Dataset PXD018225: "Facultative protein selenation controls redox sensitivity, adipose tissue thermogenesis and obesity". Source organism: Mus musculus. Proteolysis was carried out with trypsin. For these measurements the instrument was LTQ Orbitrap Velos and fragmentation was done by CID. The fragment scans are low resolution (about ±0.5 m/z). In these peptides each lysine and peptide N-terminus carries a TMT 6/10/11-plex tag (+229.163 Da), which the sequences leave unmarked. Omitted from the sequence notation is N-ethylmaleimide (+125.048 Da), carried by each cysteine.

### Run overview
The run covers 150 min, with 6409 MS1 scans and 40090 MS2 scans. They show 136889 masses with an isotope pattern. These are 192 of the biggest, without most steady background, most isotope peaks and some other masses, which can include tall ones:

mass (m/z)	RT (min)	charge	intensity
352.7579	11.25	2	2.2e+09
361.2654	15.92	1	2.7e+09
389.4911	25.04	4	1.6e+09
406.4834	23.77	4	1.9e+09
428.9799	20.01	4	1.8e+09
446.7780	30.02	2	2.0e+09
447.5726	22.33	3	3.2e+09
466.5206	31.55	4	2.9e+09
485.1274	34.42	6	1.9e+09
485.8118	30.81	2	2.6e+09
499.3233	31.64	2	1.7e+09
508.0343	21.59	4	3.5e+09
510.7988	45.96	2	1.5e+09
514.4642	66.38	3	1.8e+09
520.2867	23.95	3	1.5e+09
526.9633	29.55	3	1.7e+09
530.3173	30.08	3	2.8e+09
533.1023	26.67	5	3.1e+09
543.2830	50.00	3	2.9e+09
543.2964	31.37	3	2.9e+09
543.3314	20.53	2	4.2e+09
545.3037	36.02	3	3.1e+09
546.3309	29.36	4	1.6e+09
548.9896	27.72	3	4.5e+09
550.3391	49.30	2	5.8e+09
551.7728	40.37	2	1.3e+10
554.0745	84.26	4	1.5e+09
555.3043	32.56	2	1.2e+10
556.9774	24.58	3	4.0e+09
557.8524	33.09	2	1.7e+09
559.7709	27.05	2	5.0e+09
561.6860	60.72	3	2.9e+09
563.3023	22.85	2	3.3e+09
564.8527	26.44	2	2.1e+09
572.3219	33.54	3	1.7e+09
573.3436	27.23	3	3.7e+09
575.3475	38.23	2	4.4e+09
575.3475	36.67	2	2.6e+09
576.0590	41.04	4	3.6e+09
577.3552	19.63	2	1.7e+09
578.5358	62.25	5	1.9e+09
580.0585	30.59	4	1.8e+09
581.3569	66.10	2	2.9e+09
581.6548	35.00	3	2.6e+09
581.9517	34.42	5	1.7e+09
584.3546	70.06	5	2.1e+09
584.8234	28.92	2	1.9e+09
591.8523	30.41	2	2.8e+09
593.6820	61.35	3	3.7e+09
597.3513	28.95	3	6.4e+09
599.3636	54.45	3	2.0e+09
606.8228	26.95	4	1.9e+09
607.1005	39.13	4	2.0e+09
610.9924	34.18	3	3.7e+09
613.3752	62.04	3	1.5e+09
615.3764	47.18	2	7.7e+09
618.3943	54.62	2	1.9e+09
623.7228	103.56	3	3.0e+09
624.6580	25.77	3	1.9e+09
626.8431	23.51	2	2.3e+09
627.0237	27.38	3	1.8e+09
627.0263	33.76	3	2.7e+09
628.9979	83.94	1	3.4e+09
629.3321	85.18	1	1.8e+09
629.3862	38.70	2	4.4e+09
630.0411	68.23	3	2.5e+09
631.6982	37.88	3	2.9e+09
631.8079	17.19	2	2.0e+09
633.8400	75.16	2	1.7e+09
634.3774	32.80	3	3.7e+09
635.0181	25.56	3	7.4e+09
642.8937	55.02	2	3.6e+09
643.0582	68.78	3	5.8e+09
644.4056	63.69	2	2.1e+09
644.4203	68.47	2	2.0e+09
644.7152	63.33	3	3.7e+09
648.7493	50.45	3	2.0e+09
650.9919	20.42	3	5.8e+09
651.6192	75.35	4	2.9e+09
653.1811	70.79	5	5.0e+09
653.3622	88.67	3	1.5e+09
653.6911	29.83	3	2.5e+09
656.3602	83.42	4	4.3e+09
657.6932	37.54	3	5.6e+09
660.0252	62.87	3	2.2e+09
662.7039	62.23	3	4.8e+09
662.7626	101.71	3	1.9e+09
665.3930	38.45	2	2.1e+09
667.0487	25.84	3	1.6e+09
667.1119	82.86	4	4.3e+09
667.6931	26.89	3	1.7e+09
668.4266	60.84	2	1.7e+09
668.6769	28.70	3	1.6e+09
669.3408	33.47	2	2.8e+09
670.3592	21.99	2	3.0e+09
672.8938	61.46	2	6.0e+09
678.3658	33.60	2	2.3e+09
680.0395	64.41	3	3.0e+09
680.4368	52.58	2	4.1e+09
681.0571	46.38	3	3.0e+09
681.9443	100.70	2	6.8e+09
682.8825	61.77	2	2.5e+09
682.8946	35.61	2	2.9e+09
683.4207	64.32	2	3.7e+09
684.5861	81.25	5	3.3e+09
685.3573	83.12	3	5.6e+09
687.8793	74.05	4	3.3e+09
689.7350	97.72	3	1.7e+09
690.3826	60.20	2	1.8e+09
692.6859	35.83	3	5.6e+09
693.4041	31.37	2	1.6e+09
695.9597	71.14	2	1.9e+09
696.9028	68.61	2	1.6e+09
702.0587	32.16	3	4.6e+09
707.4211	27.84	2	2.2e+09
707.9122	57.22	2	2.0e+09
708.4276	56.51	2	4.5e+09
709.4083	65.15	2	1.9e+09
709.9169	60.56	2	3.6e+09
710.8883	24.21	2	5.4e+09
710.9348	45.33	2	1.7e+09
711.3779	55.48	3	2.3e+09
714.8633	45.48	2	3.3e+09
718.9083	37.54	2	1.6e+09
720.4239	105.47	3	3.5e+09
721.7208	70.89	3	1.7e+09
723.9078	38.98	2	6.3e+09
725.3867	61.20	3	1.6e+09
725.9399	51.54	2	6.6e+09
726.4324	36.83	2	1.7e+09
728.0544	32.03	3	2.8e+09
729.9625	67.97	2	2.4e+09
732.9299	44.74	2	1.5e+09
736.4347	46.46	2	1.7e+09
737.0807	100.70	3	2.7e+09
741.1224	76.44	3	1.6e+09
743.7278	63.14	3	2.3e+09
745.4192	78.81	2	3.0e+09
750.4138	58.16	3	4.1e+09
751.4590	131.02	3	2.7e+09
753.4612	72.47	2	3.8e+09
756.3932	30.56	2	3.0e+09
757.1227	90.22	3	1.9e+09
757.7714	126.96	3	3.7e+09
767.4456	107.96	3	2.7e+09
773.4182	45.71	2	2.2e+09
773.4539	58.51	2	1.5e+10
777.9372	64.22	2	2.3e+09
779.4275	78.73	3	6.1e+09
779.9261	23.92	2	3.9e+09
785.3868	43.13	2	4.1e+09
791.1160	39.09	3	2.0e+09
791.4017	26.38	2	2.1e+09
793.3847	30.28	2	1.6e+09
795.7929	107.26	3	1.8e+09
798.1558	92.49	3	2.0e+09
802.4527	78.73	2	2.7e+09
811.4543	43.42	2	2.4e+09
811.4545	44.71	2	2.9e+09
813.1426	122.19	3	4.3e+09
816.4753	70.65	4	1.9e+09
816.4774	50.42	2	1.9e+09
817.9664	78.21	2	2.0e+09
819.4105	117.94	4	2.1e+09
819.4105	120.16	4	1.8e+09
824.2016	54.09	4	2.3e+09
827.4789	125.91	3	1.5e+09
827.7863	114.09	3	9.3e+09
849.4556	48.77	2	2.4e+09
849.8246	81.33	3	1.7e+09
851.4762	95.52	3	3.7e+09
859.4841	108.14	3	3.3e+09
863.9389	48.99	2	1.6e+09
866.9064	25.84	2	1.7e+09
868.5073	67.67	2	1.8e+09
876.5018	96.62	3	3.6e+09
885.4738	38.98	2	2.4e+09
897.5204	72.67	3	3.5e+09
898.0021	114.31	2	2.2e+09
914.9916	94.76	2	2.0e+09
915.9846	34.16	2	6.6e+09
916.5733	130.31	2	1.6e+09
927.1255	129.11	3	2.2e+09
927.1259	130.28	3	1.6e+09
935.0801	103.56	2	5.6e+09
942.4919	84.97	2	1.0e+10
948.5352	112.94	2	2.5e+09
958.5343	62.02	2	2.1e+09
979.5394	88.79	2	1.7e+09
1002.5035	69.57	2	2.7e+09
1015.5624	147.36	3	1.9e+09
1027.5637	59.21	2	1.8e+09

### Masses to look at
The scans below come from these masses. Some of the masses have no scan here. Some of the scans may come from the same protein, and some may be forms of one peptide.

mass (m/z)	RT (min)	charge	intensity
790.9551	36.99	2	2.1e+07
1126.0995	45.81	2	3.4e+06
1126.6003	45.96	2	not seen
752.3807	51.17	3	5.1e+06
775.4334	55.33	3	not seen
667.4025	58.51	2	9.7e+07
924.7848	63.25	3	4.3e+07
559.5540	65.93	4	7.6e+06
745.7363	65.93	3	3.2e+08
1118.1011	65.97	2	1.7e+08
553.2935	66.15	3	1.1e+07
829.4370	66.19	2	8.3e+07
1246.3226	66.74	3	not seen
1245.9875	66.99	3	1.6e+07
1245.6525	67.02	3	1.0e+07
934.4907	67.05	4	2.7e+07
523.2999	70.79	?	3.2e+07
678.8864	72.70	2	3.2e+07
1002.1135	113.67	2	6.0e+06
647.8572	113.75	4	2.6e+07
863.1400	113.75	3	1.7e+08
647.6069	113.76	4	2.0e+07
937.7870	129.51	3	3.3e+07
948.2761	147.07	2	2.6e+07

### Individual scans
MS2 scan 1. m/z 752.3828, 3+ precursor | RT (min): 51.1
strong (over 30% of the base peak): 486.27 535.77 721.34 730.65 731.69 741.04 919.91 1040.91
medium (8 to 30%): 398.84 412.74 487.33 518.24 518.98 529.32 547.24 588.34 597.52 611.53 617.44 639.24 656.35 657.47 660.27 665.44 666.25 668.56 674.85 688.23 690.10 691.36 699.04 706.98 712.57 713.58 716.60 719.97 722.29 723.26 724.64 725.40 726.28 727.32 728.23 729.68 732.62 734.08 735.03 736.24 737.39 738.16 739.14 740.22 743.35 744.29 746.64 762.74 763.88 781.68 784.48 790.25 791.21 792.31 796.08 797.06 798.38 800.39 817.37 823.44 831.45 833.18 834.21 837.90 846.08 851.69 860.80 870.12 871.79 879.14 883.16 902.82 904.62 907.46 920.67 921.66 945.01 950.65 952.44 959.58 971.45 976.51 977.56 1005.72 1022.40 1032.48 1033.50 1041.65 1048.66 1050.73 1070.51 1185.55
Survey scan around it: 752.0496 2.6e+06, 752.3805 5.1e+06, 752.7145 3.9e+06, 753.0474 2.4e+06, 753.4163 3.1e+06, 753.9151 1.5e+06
What each peak is: [(665.44, "y5"), (907.46, "y7 +NQ"), (1022.40, "y8 +D"), (1185.55, "y9 +Y"), (716.60, "y11++ +FV"), (971.45, "b7"), (486.27, "b7++"), (1070.51, "b8 +V"), (535.77, "b8++"), (617.44, "b9++ +Y"), (674.85, "b10++ +D"), (796.08, "b12++ +NQ"), (919.91, "b14++ +TM[Oxidation]"), (976.51, "b15++ +L"), (1040.91, "b16++ +E")]
Match: MHGGVLFVYDNQTM[Oxidation]LER, probability 99%
Protein: AMP deaminase 3 (Ampd3, O08739)

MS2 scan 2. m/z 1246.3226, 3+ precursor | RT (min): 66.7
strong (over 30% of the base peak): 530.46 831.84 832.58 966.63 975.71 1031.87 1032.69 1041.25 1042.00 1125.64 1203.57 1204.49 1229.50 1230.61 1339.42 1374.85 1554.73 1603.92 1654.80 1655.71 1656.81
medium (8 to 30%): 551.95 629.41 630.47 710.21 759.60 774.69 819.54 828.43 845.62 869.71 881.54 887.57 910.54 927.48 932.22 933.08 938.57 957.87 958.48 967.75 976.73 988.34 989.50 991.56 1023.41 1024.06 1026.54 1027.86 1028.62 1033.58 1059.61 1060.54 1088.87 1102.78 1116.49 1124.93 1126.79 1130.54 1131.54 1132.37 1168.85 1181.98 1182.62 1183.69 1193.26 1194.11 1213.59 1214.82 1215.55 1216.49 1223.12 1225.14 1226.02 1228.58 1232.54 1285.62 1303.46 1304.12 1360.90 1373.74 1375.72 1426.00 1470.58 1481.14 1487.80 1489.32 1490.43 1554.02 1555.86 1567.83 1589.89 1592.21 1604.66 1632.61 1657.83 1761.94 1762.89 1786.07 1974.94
What each peak is: [(530.46, "y3 +GPK"), (629.41, "y4 +V"), (887.57, "y6 +EE"), (1059.61, "y8 +AT"), (1130.54, "y9 +A"), (1487.80, "y12 +LEN[Deamidated]"), (1655.71, "y14 +PA"), (828.43, "y14++"), (1974.94, "y17 +TSM"), (1102.78, "b6"), (551.95, "b6++"), (710.21, "b9++ +STQ"), (774.69, "b10++ +E"), (831.84, "b11++ +D"), (1761.94, "b12 +V"), (881.54, "b12++"), (932.22, "b13++ +T"), (975.71, "b14++ +S"), (1041.25, "b15++ +M"), (1124.93, "b17++ +PA"), (1181.98, "b18++ +L"), (1304.12, "b20++ +EN[Deamidated]"), (1339.42, "b21++ +A"), (1554.73, "b25++"), (1603.92, "b26++ +V"), (1632.61, "b27++ +G"), (1228.58, "y10-NH3"), (966.63, "b14-H2O++"), (988.34, "y17++ or y7"), (1374.85, "b22++ or y11"), (630.47, "y4 M+1"), (1060.54, "y8 M+1"), (1656.81, "y14 M+1")]
Match: ASLKEDSTQEDVTSMPALEN[Deamidated]AATEEVGPK picked at isotope +1, probability 55% / ASLKEDSTQEDVTSMPALENAATEEVGPK picked at isotope +2, probability 35%
The 1 Da shift has two readings: isotope or deamidation.
Protein: Trafficking protein particle complex subunit 12 (Trappc12, Q8K2L8)

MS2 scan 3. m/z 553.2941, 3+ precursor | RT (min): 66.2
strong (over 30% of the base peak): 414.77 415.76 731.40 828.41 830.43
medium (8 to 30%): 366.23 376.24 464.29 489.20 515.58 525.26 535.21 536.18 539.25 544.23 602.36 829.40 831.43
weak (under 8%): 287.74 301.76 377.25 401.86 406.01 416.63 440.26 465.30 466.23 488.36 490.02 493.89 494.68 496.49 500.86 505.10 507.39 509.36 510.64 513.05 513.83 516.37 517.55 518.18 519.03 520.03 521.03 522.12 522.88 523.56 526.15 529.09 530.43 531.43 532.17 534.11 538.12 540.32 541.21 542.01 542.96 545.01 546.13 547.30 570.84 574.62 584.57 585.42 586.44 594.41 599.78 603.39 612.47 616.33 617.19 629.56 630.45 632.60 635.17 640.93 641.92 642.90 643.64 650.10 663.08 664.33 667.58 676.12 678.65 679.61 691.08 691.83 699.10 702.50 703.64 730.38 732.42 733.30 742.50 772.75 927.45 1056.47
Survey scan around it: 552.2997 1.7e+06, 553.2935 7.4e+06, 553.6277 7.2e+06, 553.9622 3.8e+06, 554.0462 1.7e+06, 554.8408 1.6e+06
What each peak is: [(366.23, "y5++"), (828.41, "y6 +P"), (414.77, "y6++"), (1056.47, "y8 +EV"), (489.20, "b2 +QM"), (602.36, "b3 +I"), (830.43, "b5 +EV"), (464.29, "y7++ or b6++"), (731.40, "b4 or y5"), (490.02, "b2 M+1"), (603.39, "b3 M+1"), (829.40, "y6 M+1"), (831.43, "b5 M+1")]
Match: QMIEVPNCITR, probability 99%
Protein: Interferon-activable protein 205-A (Ifi205a, Q8CGE8) (or a close relative)

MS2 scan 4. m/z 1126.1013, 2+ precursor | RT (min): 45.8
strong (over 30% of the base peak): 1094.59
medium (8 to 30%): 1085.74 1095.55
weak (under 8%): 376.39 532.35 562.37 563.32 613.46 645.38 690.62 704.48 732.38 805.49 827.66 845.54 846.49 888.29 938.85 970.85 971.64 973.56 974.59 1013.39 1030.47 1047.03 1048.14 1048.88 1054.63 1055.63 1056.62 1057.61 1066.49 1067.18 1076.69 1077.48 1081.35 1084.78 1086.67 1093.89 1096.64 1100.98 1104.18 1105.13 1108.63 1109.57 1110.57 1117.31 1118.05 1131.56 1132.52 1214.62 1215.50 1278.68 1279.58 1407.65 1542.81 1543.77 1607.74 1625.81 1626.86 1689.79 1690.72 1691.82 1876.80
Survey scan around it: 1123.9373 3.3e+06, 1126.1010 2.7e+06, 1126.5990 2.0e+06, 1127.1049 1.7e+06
What each peak is: [(562.37, "y2 +WK"), (1131.56, "y7"), (973.56, "b7"), (1689.79, "b13"), (563.32, "y2 M+1"), (974.59, "b7 M+1")]
Match: SQSLSLQM[Oxidation]PTQQDWK, probability 90%
Protein: AMP deaminase 3 (Ampd3, O08739)

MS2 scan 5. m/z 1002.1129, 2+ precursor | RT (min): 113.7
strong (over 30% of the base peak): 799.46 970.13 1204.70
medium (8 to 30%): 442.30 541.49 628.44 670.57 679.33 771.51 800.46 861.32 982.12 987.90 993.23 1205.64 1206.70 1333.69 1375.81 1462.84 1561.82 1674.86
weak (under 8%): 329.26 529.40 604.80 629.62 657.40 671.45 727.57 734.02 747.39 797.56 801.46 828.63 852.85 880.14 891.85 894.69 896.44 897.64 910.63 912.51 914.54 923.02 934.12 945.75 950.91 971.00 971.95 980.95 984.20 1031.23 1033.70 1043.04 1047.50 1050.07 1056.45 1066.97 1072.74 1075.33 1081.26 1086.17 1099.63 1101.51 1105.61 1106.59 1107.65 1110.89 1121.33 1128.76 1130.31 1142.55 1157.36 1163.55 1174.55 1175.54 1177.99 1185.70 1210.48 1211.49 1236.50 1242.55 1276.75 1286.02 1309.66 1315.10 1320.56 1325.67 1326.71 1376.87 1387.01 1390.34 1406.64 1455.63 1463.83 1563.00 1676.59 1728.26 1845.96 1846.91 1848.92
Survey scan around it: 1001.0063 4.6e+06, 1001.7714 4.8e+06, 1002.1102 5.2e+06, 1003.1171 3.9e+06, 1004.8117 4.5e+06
What each peak is: [(628.44, "y6"), (727.57, "y7 +V"), (897.64, "y9 +GL"), (1107.65, "y11 +PL"), (1204.70, "y12 +P"), (1333.69, "y13 +E"), (1462.84, "y14 +E"), (1561.82, "y15 +V"), (1674.86, "y16 +L"), (329.26, "b1 +V"), (442.30, "b2 +L"), (541.49, "b3 +V"), (670.57, "b4 +E"), (799.46, "b5 +E"), (896.44, "b6 +P"), (1106.59, "b8 +PL"), (1163.55, "b9 +G"), (1276.75, "b10 +L"), (1375.81, "b11 +V"), (771.51, "a5"), (993.23, "precursor-H2O++"), (629.62, "y6 M+1"), (671.45, "b4 M+1"), (800.46, "b5 M+1"), (1205.64, "y12 M+1"), (1376.87, "b11 M+1"), (1463.83, "y14 M+1"), (1563.00, "y15 M+1")]
Match: VLVEEPPLGLVPGVSIR, probability 99%
Protein: ATP-binding cassette sub-family A member 7 (Abca7, Q91V24)

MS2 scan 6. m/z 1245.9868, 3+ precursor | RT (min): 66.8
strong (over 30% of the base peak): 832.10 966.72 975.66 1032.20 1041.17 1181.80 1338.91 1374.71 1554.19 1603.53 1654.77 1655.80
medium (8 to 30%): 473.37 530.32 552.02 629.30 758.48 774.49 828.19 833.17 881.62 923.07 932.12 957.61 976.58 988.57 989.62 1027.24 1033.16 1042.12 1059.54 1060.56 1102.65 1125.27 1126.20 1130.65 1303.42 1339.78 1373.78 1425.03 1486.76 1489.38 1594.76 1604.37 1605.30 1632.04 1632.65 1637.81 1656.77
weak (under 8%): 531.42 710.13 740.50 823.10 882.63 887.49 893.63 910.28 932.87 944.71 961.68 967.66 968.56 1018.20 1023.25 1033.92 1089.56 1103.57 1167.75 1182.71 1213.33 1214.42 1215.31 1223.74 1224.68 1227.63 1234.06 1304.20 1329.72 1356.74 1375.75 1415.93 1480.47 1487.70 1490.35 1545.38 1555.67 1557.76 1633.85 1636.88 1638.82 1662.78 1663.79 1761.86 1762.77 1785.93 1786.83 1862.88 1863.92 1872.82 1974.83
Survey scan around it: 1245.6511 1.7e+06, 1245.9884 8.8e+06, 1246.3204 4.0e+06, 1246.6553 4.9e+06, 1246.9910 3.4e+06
What each peak is: [(473.37, "y2 +PK"), (530.32, "y3 +G"), (629.30, "y4 +V"), (758.48, "y5 +E"), (887.49, "y6 +E"), (988.57, "y7 +T"), (1059.54, "y8 +A"), (1130.65, "y9 +A"), (1373.78, "y11 +EN"), (1486.76, "y12 +L"), (1557.76, "y13 +A"), (1654.77, "y14 +P"), (828.19, "y14++"), (1785.93, "y15 +M"), (893.63, "y15++"), (1872.82, "y16 +S"), (1102.65, "b6"), (552.02, "b6++"), (774.49, "b10++"), (1662.78, "b11 +D"), (832.10, "b11++"), (1761.86, "b12 +V"), (881.62, "b12++"), (1862.88, "b13 +T"), (932.12, "b13++"), (975.66, "b14++ +S"), (1041.17, "b15++ +M"), (1089.56, "b16++ +P"), (1125.27, "b17++ +A"), (1181.80, "b18++ +L"), (1303.42, "b20++ +EN"), (1338.91, "b21++ +A"), (1425.03, "b23++ +AT"), (1489.38, "b24++ +E"), (1554.19, "b25++ +E"), (1603.53, "b26++ +V"), (1632.04, "b27++ +G"), (740.50, "y5-H2O"), (1227.63, "y10-NH3"), (1356.74, "y11-NH3"), (1636.88, "y14-H2O"), (1637.81, "y14-NH3"), (966.72, "b14-H2O++"), (1032.20, "b15-H2O++"), (1329.72, "b21-H2O++"), (1594.76, "b26-NH3++ or b26-H2O++"), (531.42, "y3 M+1"), (989.62, "y7 M+1"), (1060.56, "y8 M+1"), (1103.57, "b6 M+1"), (1487.70, "y12 M+1"), (1638.82, "y14-NH3 M+1"), (1655.80, "y14 M+1"), (1663.79, "b11 M+1"), (1762.77, "b12 M+1"), (1863.92, "b13 M+1")]
Match: ASLKEDSTQEDVTSMPALENAATEEVGPK picked at isotope +1, probability 98%
Protein: Trafficking protein particle complex subunit 12 (Trappc12, Q8K2L8)

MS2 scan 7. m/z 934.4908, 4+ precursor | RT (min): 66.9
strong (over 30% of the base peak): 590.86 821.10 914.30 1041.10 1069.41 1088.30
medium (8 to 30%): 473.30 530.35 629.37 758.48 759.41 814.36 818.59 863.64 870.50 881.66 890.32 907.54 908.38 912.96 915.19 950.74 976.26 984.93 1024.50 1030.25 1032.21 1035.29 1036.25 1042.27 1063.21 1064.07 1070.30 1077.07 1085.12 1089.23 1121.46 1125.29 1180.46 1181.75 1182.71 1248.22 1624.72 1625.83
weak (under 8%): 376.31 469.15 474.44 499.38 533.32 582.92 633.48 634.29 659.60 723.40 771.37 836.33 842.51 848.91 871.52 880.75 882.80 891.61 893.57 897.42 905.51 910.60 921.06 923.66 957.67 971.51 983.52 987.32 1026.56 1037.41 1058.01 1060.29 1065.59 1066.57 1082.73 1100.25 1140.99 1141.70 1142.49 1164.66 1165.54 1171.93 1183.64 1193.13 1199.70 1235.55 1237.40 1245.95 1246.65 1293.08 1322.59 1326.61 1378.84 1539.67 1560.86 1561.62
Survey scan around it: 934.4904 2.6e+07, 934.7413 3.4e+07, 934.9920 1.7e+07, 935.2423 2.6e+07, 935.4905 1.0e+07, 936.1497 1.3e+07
What each peak is: [(376.31, "y1 +K"), (473.30, "y2 +P"), (530.35, "y3 +G"), (629.37, "y4 +V"), (758.48, "y5 +E"), (893.57, "y15++"), (881.66, "b12++"), (1041.10, "b15++ +TSM"), (1125.29, "b17++ +PA"), (1181.75, "b18++ +L"), (870.50, "y6-NH3"), (971.51, "y7-NH3"), (1032.21, "b15-H2O++"), (474.44, "y2 M+1"), (871.52, "y6-NH3 M+1")]
Match: ASLKEDSTQEDVTSMPALENAATEEVGPK, probability 99%
Protein: Trafficking protein particle complex subunit 12 (Trappc12, Q8K2L8)

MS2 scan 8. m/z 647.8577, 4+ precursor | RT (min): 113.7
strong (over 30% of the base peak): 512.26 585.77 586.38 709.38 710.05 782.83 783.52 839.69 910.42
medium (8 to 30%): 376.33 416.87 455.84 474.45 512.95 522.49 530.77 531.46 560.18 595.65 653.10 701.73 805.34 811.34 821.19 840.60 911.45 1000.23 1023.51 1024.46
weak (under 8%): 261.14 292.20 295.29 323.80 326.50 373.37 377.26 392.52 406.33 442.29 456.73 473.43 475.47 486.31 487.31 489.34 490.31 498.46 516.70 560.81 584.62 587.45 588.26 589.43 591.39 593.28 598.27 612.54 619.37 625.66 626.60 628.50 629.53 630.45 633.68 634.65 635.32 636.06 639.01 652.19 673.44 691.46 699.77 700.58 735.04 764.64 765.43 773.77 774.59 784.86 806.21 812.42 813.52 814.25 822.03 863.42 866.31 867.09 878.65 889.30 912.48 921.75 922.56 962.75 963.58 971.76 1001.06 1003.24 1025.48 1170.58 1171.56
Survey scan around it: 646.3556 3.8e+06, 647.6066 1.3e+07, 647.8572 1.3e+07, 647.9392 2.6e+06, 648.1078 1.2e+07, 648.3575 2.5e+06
What each peak is: [(416.87, "y6++"), (474.45, "y7++ +D"), (530.77, "y8++ +L"), (595.65, "y9++ +E"), (653.10, "y10++ +D"), (709.38, "y11++ +I"), (782.83, "y12++ +F"), (522.49, "y12+++"), (839.69, "y13++ +I"), (560.18, "y13+++"), (701.73, "y16+++ +PCV"), (486.31, "b3 +ANA"), (811.34, "b5 +PC"), (910.42, "b6 +V"), (455.84, "b6++"), (1023.51, "b7 +I"), (512.26, "b7++"), (1170.58, "b8 +F"), (585.77, "b8++"), (821.19, "b12++"), (1000.23, "b16++"), (487.31, "b3 M+1"), (812.42, "b5 M+1"), (911.45, "b6 M+1"), (1024.46, "b7 M+1"), (1171.56, "b8 M+1")]
Match: ANAPCVIFIDELDSVGGKR picked at isotope +1, probability 99%
Protein: ATP-dependent zinc metalloprotease YME1L1 (Yme1l1, O88967)

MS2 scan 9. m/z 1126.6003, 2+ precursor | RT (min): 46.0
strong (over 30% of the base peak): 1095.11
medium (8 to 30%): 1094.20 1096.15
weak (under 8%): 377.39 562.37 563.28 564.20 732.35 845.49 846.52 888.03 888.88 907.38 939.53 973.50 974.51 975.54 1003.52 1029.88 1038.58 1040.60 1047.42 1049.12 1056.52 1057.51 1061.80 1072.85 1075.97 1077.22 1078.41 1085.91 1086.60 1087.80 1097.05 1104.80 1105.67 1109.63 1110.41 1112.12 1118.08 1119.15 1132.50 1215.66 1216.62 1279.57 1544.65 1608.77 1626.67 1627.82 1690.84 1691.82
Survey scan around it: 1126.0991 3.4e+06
What each peak is: [(562.37, "y2 +WK"), (973.50, "b7"), (1104.80, "b8 +M"), (1086.60, "b8-H2O"), (563.28, "y2 M+1"), (1105.67, "b8 M+1")]
Match: SQSLSLQMP[Oxidation]TQQDWK picked at isotope +1, probability 30% / SQSLSLQM[Oxidation]PTQQDWK picked at isotope +1, probability 10% / PLSVPLHTAAVHFCSYR, probability 5% / SQSLSLQM[Oxidation]PTQQ[Deamidated]DWK, probability 5%
Protein: AMP deaminase 3 (Ampd3, O08739), if the peptide is right

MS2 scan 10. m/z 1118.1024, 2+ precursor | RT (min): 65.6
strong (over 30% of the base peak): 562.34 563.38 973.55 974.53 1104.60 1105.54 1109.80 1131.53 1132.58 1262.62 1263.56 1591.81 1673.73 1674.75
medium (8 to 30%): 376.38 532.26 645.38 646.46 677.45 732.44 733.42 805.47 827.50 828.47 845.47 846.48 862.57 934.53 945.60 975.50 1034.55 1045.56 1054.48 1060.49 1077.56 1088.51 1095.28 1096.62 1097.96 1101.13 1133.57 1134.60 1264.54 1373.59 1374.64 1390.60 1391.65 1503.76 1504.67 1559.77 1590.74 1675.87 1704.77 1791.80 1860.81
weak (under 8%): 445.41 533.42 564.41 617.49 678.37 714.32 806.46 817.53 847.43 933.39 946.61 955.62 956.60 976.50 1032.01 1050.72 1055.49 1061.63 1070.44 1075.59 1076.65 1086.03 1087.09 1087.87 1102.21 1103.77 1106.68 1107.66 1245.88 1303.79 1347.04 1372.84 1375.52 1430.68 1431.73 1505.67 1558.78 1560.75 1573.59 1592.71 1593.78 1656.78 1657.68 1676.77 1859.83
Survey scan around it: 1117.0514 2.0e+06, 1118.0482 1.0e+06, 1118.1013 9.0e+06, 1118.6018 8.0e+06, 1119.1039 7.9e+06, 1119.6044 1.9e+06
Relative to scan 4, the neutral mass is about 16.00 Da lighter. Shared peaks include that scan's b7, y2 and y7. Shifted by that mass: scan 4's b13 to 1673.73.
What each peak is: [(376.38, "y1 +K"), (562.34, "y2 +W"), (677.45, "y3 +D"), (805.47, "y4 +Q"), (933.39, "y5 +Q"), (1034.55, "y6 +T"), (1131.53, "y7 +P"), (1262.62, "y8 +M"), (1390.60, "y9 +Q"), (1503.76, "y10 +L"), (1590.74, "y11 +S"), (532.26, "b3 +SQS"), (645.38, "b4 +L"), (732.44, "b5 +S"), (845.47, "b6 +L"), (973.55, "b7 +Q"), (1104.60, "b8 +M"), (1430.68, "b11 +PTQ"), (1558.78, "b12 +Q"), (1673.73, "b13 +D"), (1859.83, "b14 +W"), (1373.59, "y9-NH3"), (714.32, "b5-H2O"), (827.50, "b6-H2O"), (955.62, "b7-H2O"), (956.60, "b7-NH3"), (1656.78, "b13-NH3"), (617.49, "a4"), (817.53, "a6"), (533.42, "b3 M+1"), (563.38, "y2 M+1"), (678.37, "y3 M+1"), (733.42, "b5 M+1"), (974.53, "b7 M+1")]
Match: SQSLSLQMPTQQDWK, probability 99%
Protein: AMP deaminase 3 (Ampd3, O08739)

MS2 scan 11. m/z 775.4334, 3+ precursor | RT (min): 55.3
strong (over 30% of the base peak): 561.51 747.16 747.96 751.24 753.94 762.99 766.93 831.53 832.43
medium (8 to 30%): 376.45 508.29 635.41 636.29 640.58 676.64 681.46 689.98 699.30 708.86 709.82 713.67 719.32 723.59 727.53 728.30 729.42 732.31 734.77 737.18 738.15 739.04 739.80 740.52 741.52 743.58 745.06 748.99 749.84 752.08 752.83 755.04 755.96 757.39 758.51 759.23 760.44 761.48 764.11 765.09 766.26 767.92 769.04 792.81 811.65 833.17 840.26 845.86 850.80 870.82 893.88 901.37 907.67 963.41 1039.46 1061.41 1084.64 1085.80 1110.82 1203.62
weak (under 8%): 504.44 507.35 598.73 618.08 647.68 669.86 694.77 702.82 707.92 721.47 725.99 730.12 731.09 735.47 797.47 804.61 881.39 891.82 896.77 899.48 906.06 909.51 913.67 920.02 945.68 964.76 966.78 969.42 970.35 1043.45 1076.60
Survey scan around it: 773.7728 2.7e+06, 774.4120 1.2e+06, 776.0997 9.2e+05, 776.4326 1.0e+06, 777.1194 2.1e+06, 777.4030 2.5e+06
What each peak is: [(376.45, "y1 +K"), (507.35, "y2 +M"), (635.41, "y3 +Q"), (831.53, "y5 +PV"), (1203.62, "y9"), (745.06, "y12++ +GLD"), (896.77, "y15++ +TTT"), (735.47, "b4"), (561.51, "b8++"), (640.58, "b10++ +SA"), (689.98, "b11++ +V"), (747.16, "b12++ +D"), (909.51, "b15++ +PVQ"), (845.86, "y14++ or b14++")]
Match: FRTTTGLDSAVDPVQMK, probability 99%
Protein: ATP-dependent zinc metalloprotease YME1L1 (Yme1l1, O88967)

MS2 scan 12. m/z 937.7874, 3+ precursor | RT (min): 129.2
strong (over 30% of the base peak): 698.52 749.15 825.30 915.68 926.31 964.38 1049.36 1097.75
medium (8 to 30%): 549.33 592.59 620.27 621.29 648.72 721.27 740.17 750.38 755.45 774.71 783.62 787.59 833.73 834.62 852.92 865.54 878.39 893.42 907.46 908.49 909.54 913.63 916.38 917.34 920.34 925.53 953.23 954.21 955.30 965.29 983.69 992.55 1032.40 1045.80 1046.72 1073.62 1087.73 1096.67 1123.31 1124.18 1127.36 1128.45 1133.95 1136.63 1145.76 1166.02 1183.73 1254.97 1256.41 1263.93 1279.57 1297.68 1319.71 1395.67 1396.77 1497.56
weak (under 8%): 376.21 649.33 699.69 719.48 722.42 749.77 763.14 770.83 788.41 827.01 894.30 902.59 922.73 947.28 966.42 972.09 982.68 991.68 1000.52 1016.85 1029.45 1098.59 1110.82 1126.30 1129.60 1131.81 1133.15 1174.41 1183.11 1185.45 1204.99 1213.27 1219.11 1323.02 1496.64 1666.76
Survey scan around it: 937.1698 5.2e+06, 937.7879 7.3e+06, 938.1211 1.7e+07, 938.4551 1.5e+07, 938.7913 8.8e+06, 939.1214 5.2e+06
What each peak is: [(549.33, "y4"), (620.27, "y5 +A"), (721.27, "y6 +T"), (907.46, "y7 +W"), (964.38, "y8 +G"), (1127.36, "y9 +Y"), (1185.45, "y19++"), (1395.67, "b9"), (698.52, "b9++"), (1496.64, "b10 +T"), (749.15, "b10++"), (953.23, "b14++"), (1096.67, "b16++ +WT"), (947.28, "y8-NH3"), (1666.76, "b12-H2O"), (915.68, "b13-H2O++"), (1087.73, "b16-H2O++"), (621.29, "y5 M+1"), (722.42, "y6 M+1"), (908.49, "y7 M+1"), (965.29, "y8 M+1"), (1128.45, "y9 M+1")]
Match: LVTSPCCIVTSTYGWTANMER, probability 99%
Protein: Heat shock protein HSP 90-alpha (Hsp90aa1, P07901)

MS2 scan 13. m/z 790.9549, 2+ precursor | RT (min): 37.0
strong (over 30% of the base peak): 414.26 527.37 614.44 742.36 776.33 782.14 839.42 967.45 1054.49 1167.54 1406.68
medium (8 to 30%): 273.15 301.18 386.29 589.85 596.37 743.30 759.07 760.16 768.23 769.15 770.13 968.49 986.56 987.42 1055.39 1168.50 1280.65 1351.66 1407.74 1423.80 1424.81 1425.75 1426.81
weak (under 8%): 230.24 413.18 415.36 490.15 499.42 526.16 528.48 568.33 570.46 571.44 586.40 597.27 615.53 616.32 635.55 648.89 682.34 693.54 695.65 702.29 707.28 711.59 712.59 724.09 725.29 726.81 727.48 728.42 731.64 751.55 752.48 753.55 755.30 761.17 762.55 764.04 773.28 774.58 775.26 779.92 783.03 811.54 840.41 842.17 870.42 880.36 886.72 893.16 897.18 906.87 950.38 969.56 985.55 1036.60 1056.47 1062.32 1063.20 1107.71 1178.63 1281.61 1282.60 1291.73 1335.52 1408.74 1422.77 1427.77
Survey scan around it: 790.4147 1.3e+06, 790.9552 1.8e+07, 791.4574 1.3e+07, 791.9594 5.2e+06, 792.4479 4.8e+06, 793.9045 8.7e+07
What each peak is: [(742.36, "y7"), (870.42, "y8 +Q"), (967.45, "y9 +P"), (1054.49, "y10 +S"), (1167.54, "y11 +L"), (1280.65, "y12 +L"), (301.18, "b1 +A"), (414.26, "b2 +L"), (527.37, "b3 +L"), (614.44, "b4 +S"), (839.42, "b6 +PQ"), (1107.71, "b9 +PGN"), (1178.63, "b10 +A"), (1291.73, "b11 +L"), (1406.68, "b12 +D"), (725.29, "y7-NH3"), (596.37, "b4-H2O"), (693.54, "b5-H2O"), (273.15, "a1"), (386.29, "a2"), (499.42, "a3"), (586.40, "a4"), (782.14, "precursor-H2O++"), (415.36, "b2 M+1"), (528.48, "b3 M+1"), (597.27, "b4-H2O M+1"), (615.53, "b4 M+1"), (743.30, "y7 M+1"), (840.41, "b6 M+1"), (968.49, "y9 M+1"), (1055.39, "y10 M+1"), (1168.50, "y11 M+1"), (1281.61, "y12 M+1"), (1407.74, "b12 M+1")]
Match: ALLSPQPGNALDR, probability 99%
Protein: ATP-binding cassette sub-family A member 7 (Abca7, Q91V24)

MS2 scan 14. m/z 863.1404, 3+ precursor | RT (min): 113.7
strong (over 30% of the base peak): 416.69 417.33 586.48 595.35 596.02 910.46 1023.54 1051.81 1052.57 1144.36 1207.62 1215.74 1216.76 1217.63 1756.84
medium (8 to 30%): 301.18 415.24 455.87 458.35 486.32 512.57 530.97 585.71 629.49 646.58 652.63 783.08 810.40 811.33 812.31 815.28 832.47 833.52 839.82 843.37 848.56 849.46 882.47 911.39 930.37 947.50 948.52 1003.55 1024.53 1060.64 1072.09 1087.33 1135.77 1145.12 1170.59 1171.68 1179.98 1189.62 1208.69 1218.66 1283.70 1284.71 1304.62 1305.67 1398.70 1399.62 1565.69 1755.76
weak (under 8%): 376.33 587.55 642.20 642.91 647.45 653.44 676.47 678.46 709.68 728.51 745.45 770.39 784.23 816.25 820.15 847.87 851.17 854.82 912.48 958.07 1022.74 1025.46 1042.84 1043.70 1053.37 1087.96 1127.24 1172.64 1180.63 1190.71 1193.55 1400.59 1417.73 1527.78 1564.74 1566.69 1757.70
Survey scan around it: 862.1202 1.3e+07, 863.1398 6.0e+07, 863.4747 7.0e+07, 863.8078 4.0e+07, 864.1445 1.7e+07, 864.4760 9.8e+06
What each peak is: [(745.45, "y5"), (832.47, "y6 +S"), (416.69, "y6++"), (947.50, "y7 +D"), (1060.64, "y8 +L"), (530.97, "y8++"), (1189.62, "y9 +E"), (595.35, "y9++"), (1304.62, "y10 +D"), (1417.73, "y11 +I"), (1564.74, "y12 +F"), (783.08, "y12++"), (839.82, "y13++ +I"), (1051.81, "y16++ +PCV"), (1087.33, "y17++ +A"), (1144.36, "y18++ +N"), (301.18, "b1 +A"), (415.24, "b2 +N"), (486.32, "b3 +A"), (910.46, "b6 +PCV"), (455.87, "b6++"), (1023.54, "b7 +I"), (1170.59, "b8 +F"), (1283.70, "b9 +I"), (1398.70, "b10 +D"), (1527.78, "b11 +E"), (1755.76, "b13 +LD"), (1207.62, "b18++"), (728.51, "y5-NH3"), (458.35, "a3"), (882.47, "a6"), (833.52, "y6 M+1"), (911.39, "b6 M+1"), (948.52, "y7 M+1"), (1024.53, "b7 M+1"), (1171.68, "b8 M+1"), (1190.71, "y9 M+1"), (1284.71, "b9 M+1"), (1305.67, "y10 M+1")]
Match: ANAPCVIFIDELDSVGGKR, probability 99%
Protein: ATP-dependent zinc metalloprotease YME1L1 (Yme1l1, O88967)

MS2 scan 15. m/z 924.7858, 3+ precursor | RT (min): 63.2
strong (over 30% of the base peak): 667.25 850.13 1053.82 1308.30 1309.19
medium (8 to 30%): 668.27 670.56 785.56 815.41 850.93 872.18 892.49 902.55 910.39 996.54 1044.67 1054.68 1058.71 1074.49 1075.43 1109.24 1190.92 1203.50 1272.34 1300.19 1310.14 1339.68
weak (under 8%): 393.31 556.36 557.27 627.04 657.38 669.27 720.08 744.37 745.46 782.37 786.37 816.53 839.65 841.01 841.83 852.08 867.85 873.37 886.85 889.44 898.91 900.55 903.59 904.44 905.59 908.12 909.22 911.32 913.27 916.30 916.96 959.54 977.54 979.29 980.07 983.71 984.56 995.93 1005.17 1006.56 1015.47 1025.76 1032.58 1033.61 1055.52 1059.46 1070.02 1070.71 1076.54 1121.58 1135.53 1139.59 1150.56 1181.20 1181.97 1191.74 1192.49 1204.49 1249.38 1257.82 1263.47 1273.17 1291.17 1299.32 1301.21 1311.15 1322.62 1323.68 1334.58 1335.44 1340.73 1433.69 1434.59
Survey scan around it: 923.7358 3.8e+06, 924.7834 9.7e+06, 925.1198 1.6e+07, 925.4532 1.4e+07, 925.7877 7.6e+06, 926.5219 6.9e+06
What each peak is: [(667.25, "y4"), (782.37, "y5 +D"), (1139.59, "y6 +K"), (1339.68, "y8 +SL"), (670.56, "y8++"), (785.56, "y10++ +MV"), (850.13, "y11++ +E"), (1058.71, "y16++"), (1109.24, "y17++ +T"), (1190.92, "y18++ +Y"), (393.31, "b1 +Y"), (556.36, "b2 +Y"), (657.38, "b3 +T"), (744.37, "b4 +S"), (815.41, "b5 +A"), (902.55, "b6 +S"), (959.54, "b7 +G"), (1074.49, "b8 +D"), (1203.50, "b9 +E"), (1334.58, "b10 +M"), (1433.69, "b11 +V"), (1053.82, "b15++"), (1121.58, "y6-H2O"), (1322.62, "y8-NH3"), (1044.67, "b15-H2O++"), (557.27, "b2 M+1"), (668.27, "y4 M+1"), (745.46, "b4 M+1"), (816.53, "b5 M+1"), (1075.43, "b8 M+1"), (1204.49, "b9 M+1"), (1335.44, "b10 M+1"), (1340.73, "y8 M+1"), (1434.59, "b11 M+1")]
Match: YYTSASGDEMVSLKDYCTR, probability 99%
Protein: Heat shock protein HSP 90-alpha (Hsp90aa1, P07901)

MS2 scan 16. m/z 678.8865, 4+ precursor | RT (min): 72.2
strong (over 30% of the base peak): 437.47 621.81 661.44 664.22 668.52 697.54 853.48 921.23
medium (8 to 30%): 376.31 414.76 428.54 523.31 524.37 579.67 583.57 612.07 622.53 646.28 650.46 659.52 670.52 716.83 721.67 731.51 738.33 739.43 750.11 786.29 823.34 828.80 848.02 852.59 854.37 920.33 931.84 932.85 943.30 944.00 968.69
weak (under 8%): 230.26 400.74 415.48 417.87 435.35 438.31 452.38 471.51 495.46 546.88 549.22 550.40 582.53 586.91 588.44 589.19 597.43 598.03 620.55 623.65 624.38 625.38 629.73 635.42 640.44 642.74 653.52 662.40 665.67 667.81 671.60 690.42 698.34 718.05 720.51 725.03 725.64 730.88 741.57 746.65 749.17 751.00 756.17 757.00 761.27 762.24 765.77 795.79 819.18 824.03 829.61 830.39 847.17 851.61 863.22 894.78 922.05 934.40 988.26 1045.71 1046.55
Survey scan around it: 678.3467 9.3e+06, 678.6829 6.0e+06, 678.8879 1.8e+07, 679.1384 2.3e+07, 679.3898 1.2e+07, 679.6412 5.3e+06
What each peak is: none
Match: unknown

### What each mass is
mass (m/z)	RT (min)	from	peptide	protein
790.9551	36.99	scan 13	ALLSPQPGNALDR	Abca7
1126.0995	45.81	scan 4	SQSLSLQM[Oxidation]PTQQDWK	Ampd3
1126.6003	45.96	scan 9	SQSLSLQMP[Oxidation]TQQDWK picked at isotope +1 (only a guess)	Ampd3, if the peptide is right
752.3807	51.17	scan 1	MHGGVLFVYDNQTM[Oxidation]LER	Ampd3
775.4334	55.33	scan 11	FRTTTGLDSAVDPVQMK	Yme1l1
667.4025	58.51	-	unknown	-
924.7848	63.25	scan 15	YYTSASGDEMVSLKDYCTR	Hsp90aa1
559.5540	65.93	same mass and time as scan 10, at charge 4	SQSLSLQMPTQQDWK	Ampd3
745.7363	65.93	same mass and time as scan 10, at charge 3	SQSLSLQMPTQQDWK	Ampd3
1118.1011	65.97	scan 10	SQSLSLQMPTQQDWK	Ampd3
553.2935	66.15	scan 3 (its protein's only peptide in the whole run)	QMIEVPNCITR	Ifi205a (or a close relative) (rests on one peptide)
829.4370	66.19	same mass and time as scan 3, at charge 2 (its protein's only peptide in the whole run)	QMIEVPNCITR	Ifi205a (or a close relative) (rests on one peptide)
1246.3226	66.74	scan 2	ASLKEDSTQEDVTSMPALEN[Deamidated]AATEEVGPK picked at isotope +1 (uncertain)	Trappc12
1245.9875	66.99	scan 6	ASLKEDSTQEDVTSMPALENAATEEVGPK picked at isotope +1	Trappc12
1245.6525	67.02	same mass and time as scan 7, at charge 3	ASLKEDSTQEDVTSMPALENAATEEVGPK	Trappc12
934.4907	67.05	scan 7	ASLKEDSTQEDVTSMPALENAATEEVGPK	Trappc12
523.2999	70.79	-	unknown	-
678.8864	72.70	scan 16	unknown	-
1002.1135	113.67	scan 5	VLVEEPPLGLVPGVSIR	Abca7
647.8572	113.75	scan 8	ANAPCVIFIDELDSVGGKR picked at isotope +1	Yme1l1
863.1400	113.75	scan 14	ANAPCVIFIDELDSVGGKR	Yme1l1
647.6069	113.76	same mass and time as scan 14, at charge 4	ANAPCVIFIDELDSVGGKR	Yme1l1
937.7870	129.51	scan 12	LVTSPCCIVTSTYGWTANMER	Hsp90aa1
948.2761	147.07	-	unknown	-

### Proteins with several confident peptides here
- Scans 1, 4 and 10: 2 peptides of AMP deaminase 3 (Ampd3, O08739). These scans cover residues 83-97 and 223-239 of its 766 residues. Scan 9 may belong here too.
- Scans 5 and 13: 2 peptides of ATP-binding cassette sub-family A member 7 (Abca7, Q91V24). These scans cover residues 791-807 and 1455-1467 of its 2159 residues.
- Scans 8, 11 and 14: 2 peptides of ATP-dependent zinc metalloprotease YME1L1 (Yme1l1, O88967). These scans cover residues 260-276 and 371-389 of its 715 residues.
- Scans 12 and 15: 2 peptides of Heat shock protein HSP 90-alpha (Hsp90aa1, P07901). These scans cover residues 466-484 and 593-613 of its 733 residues.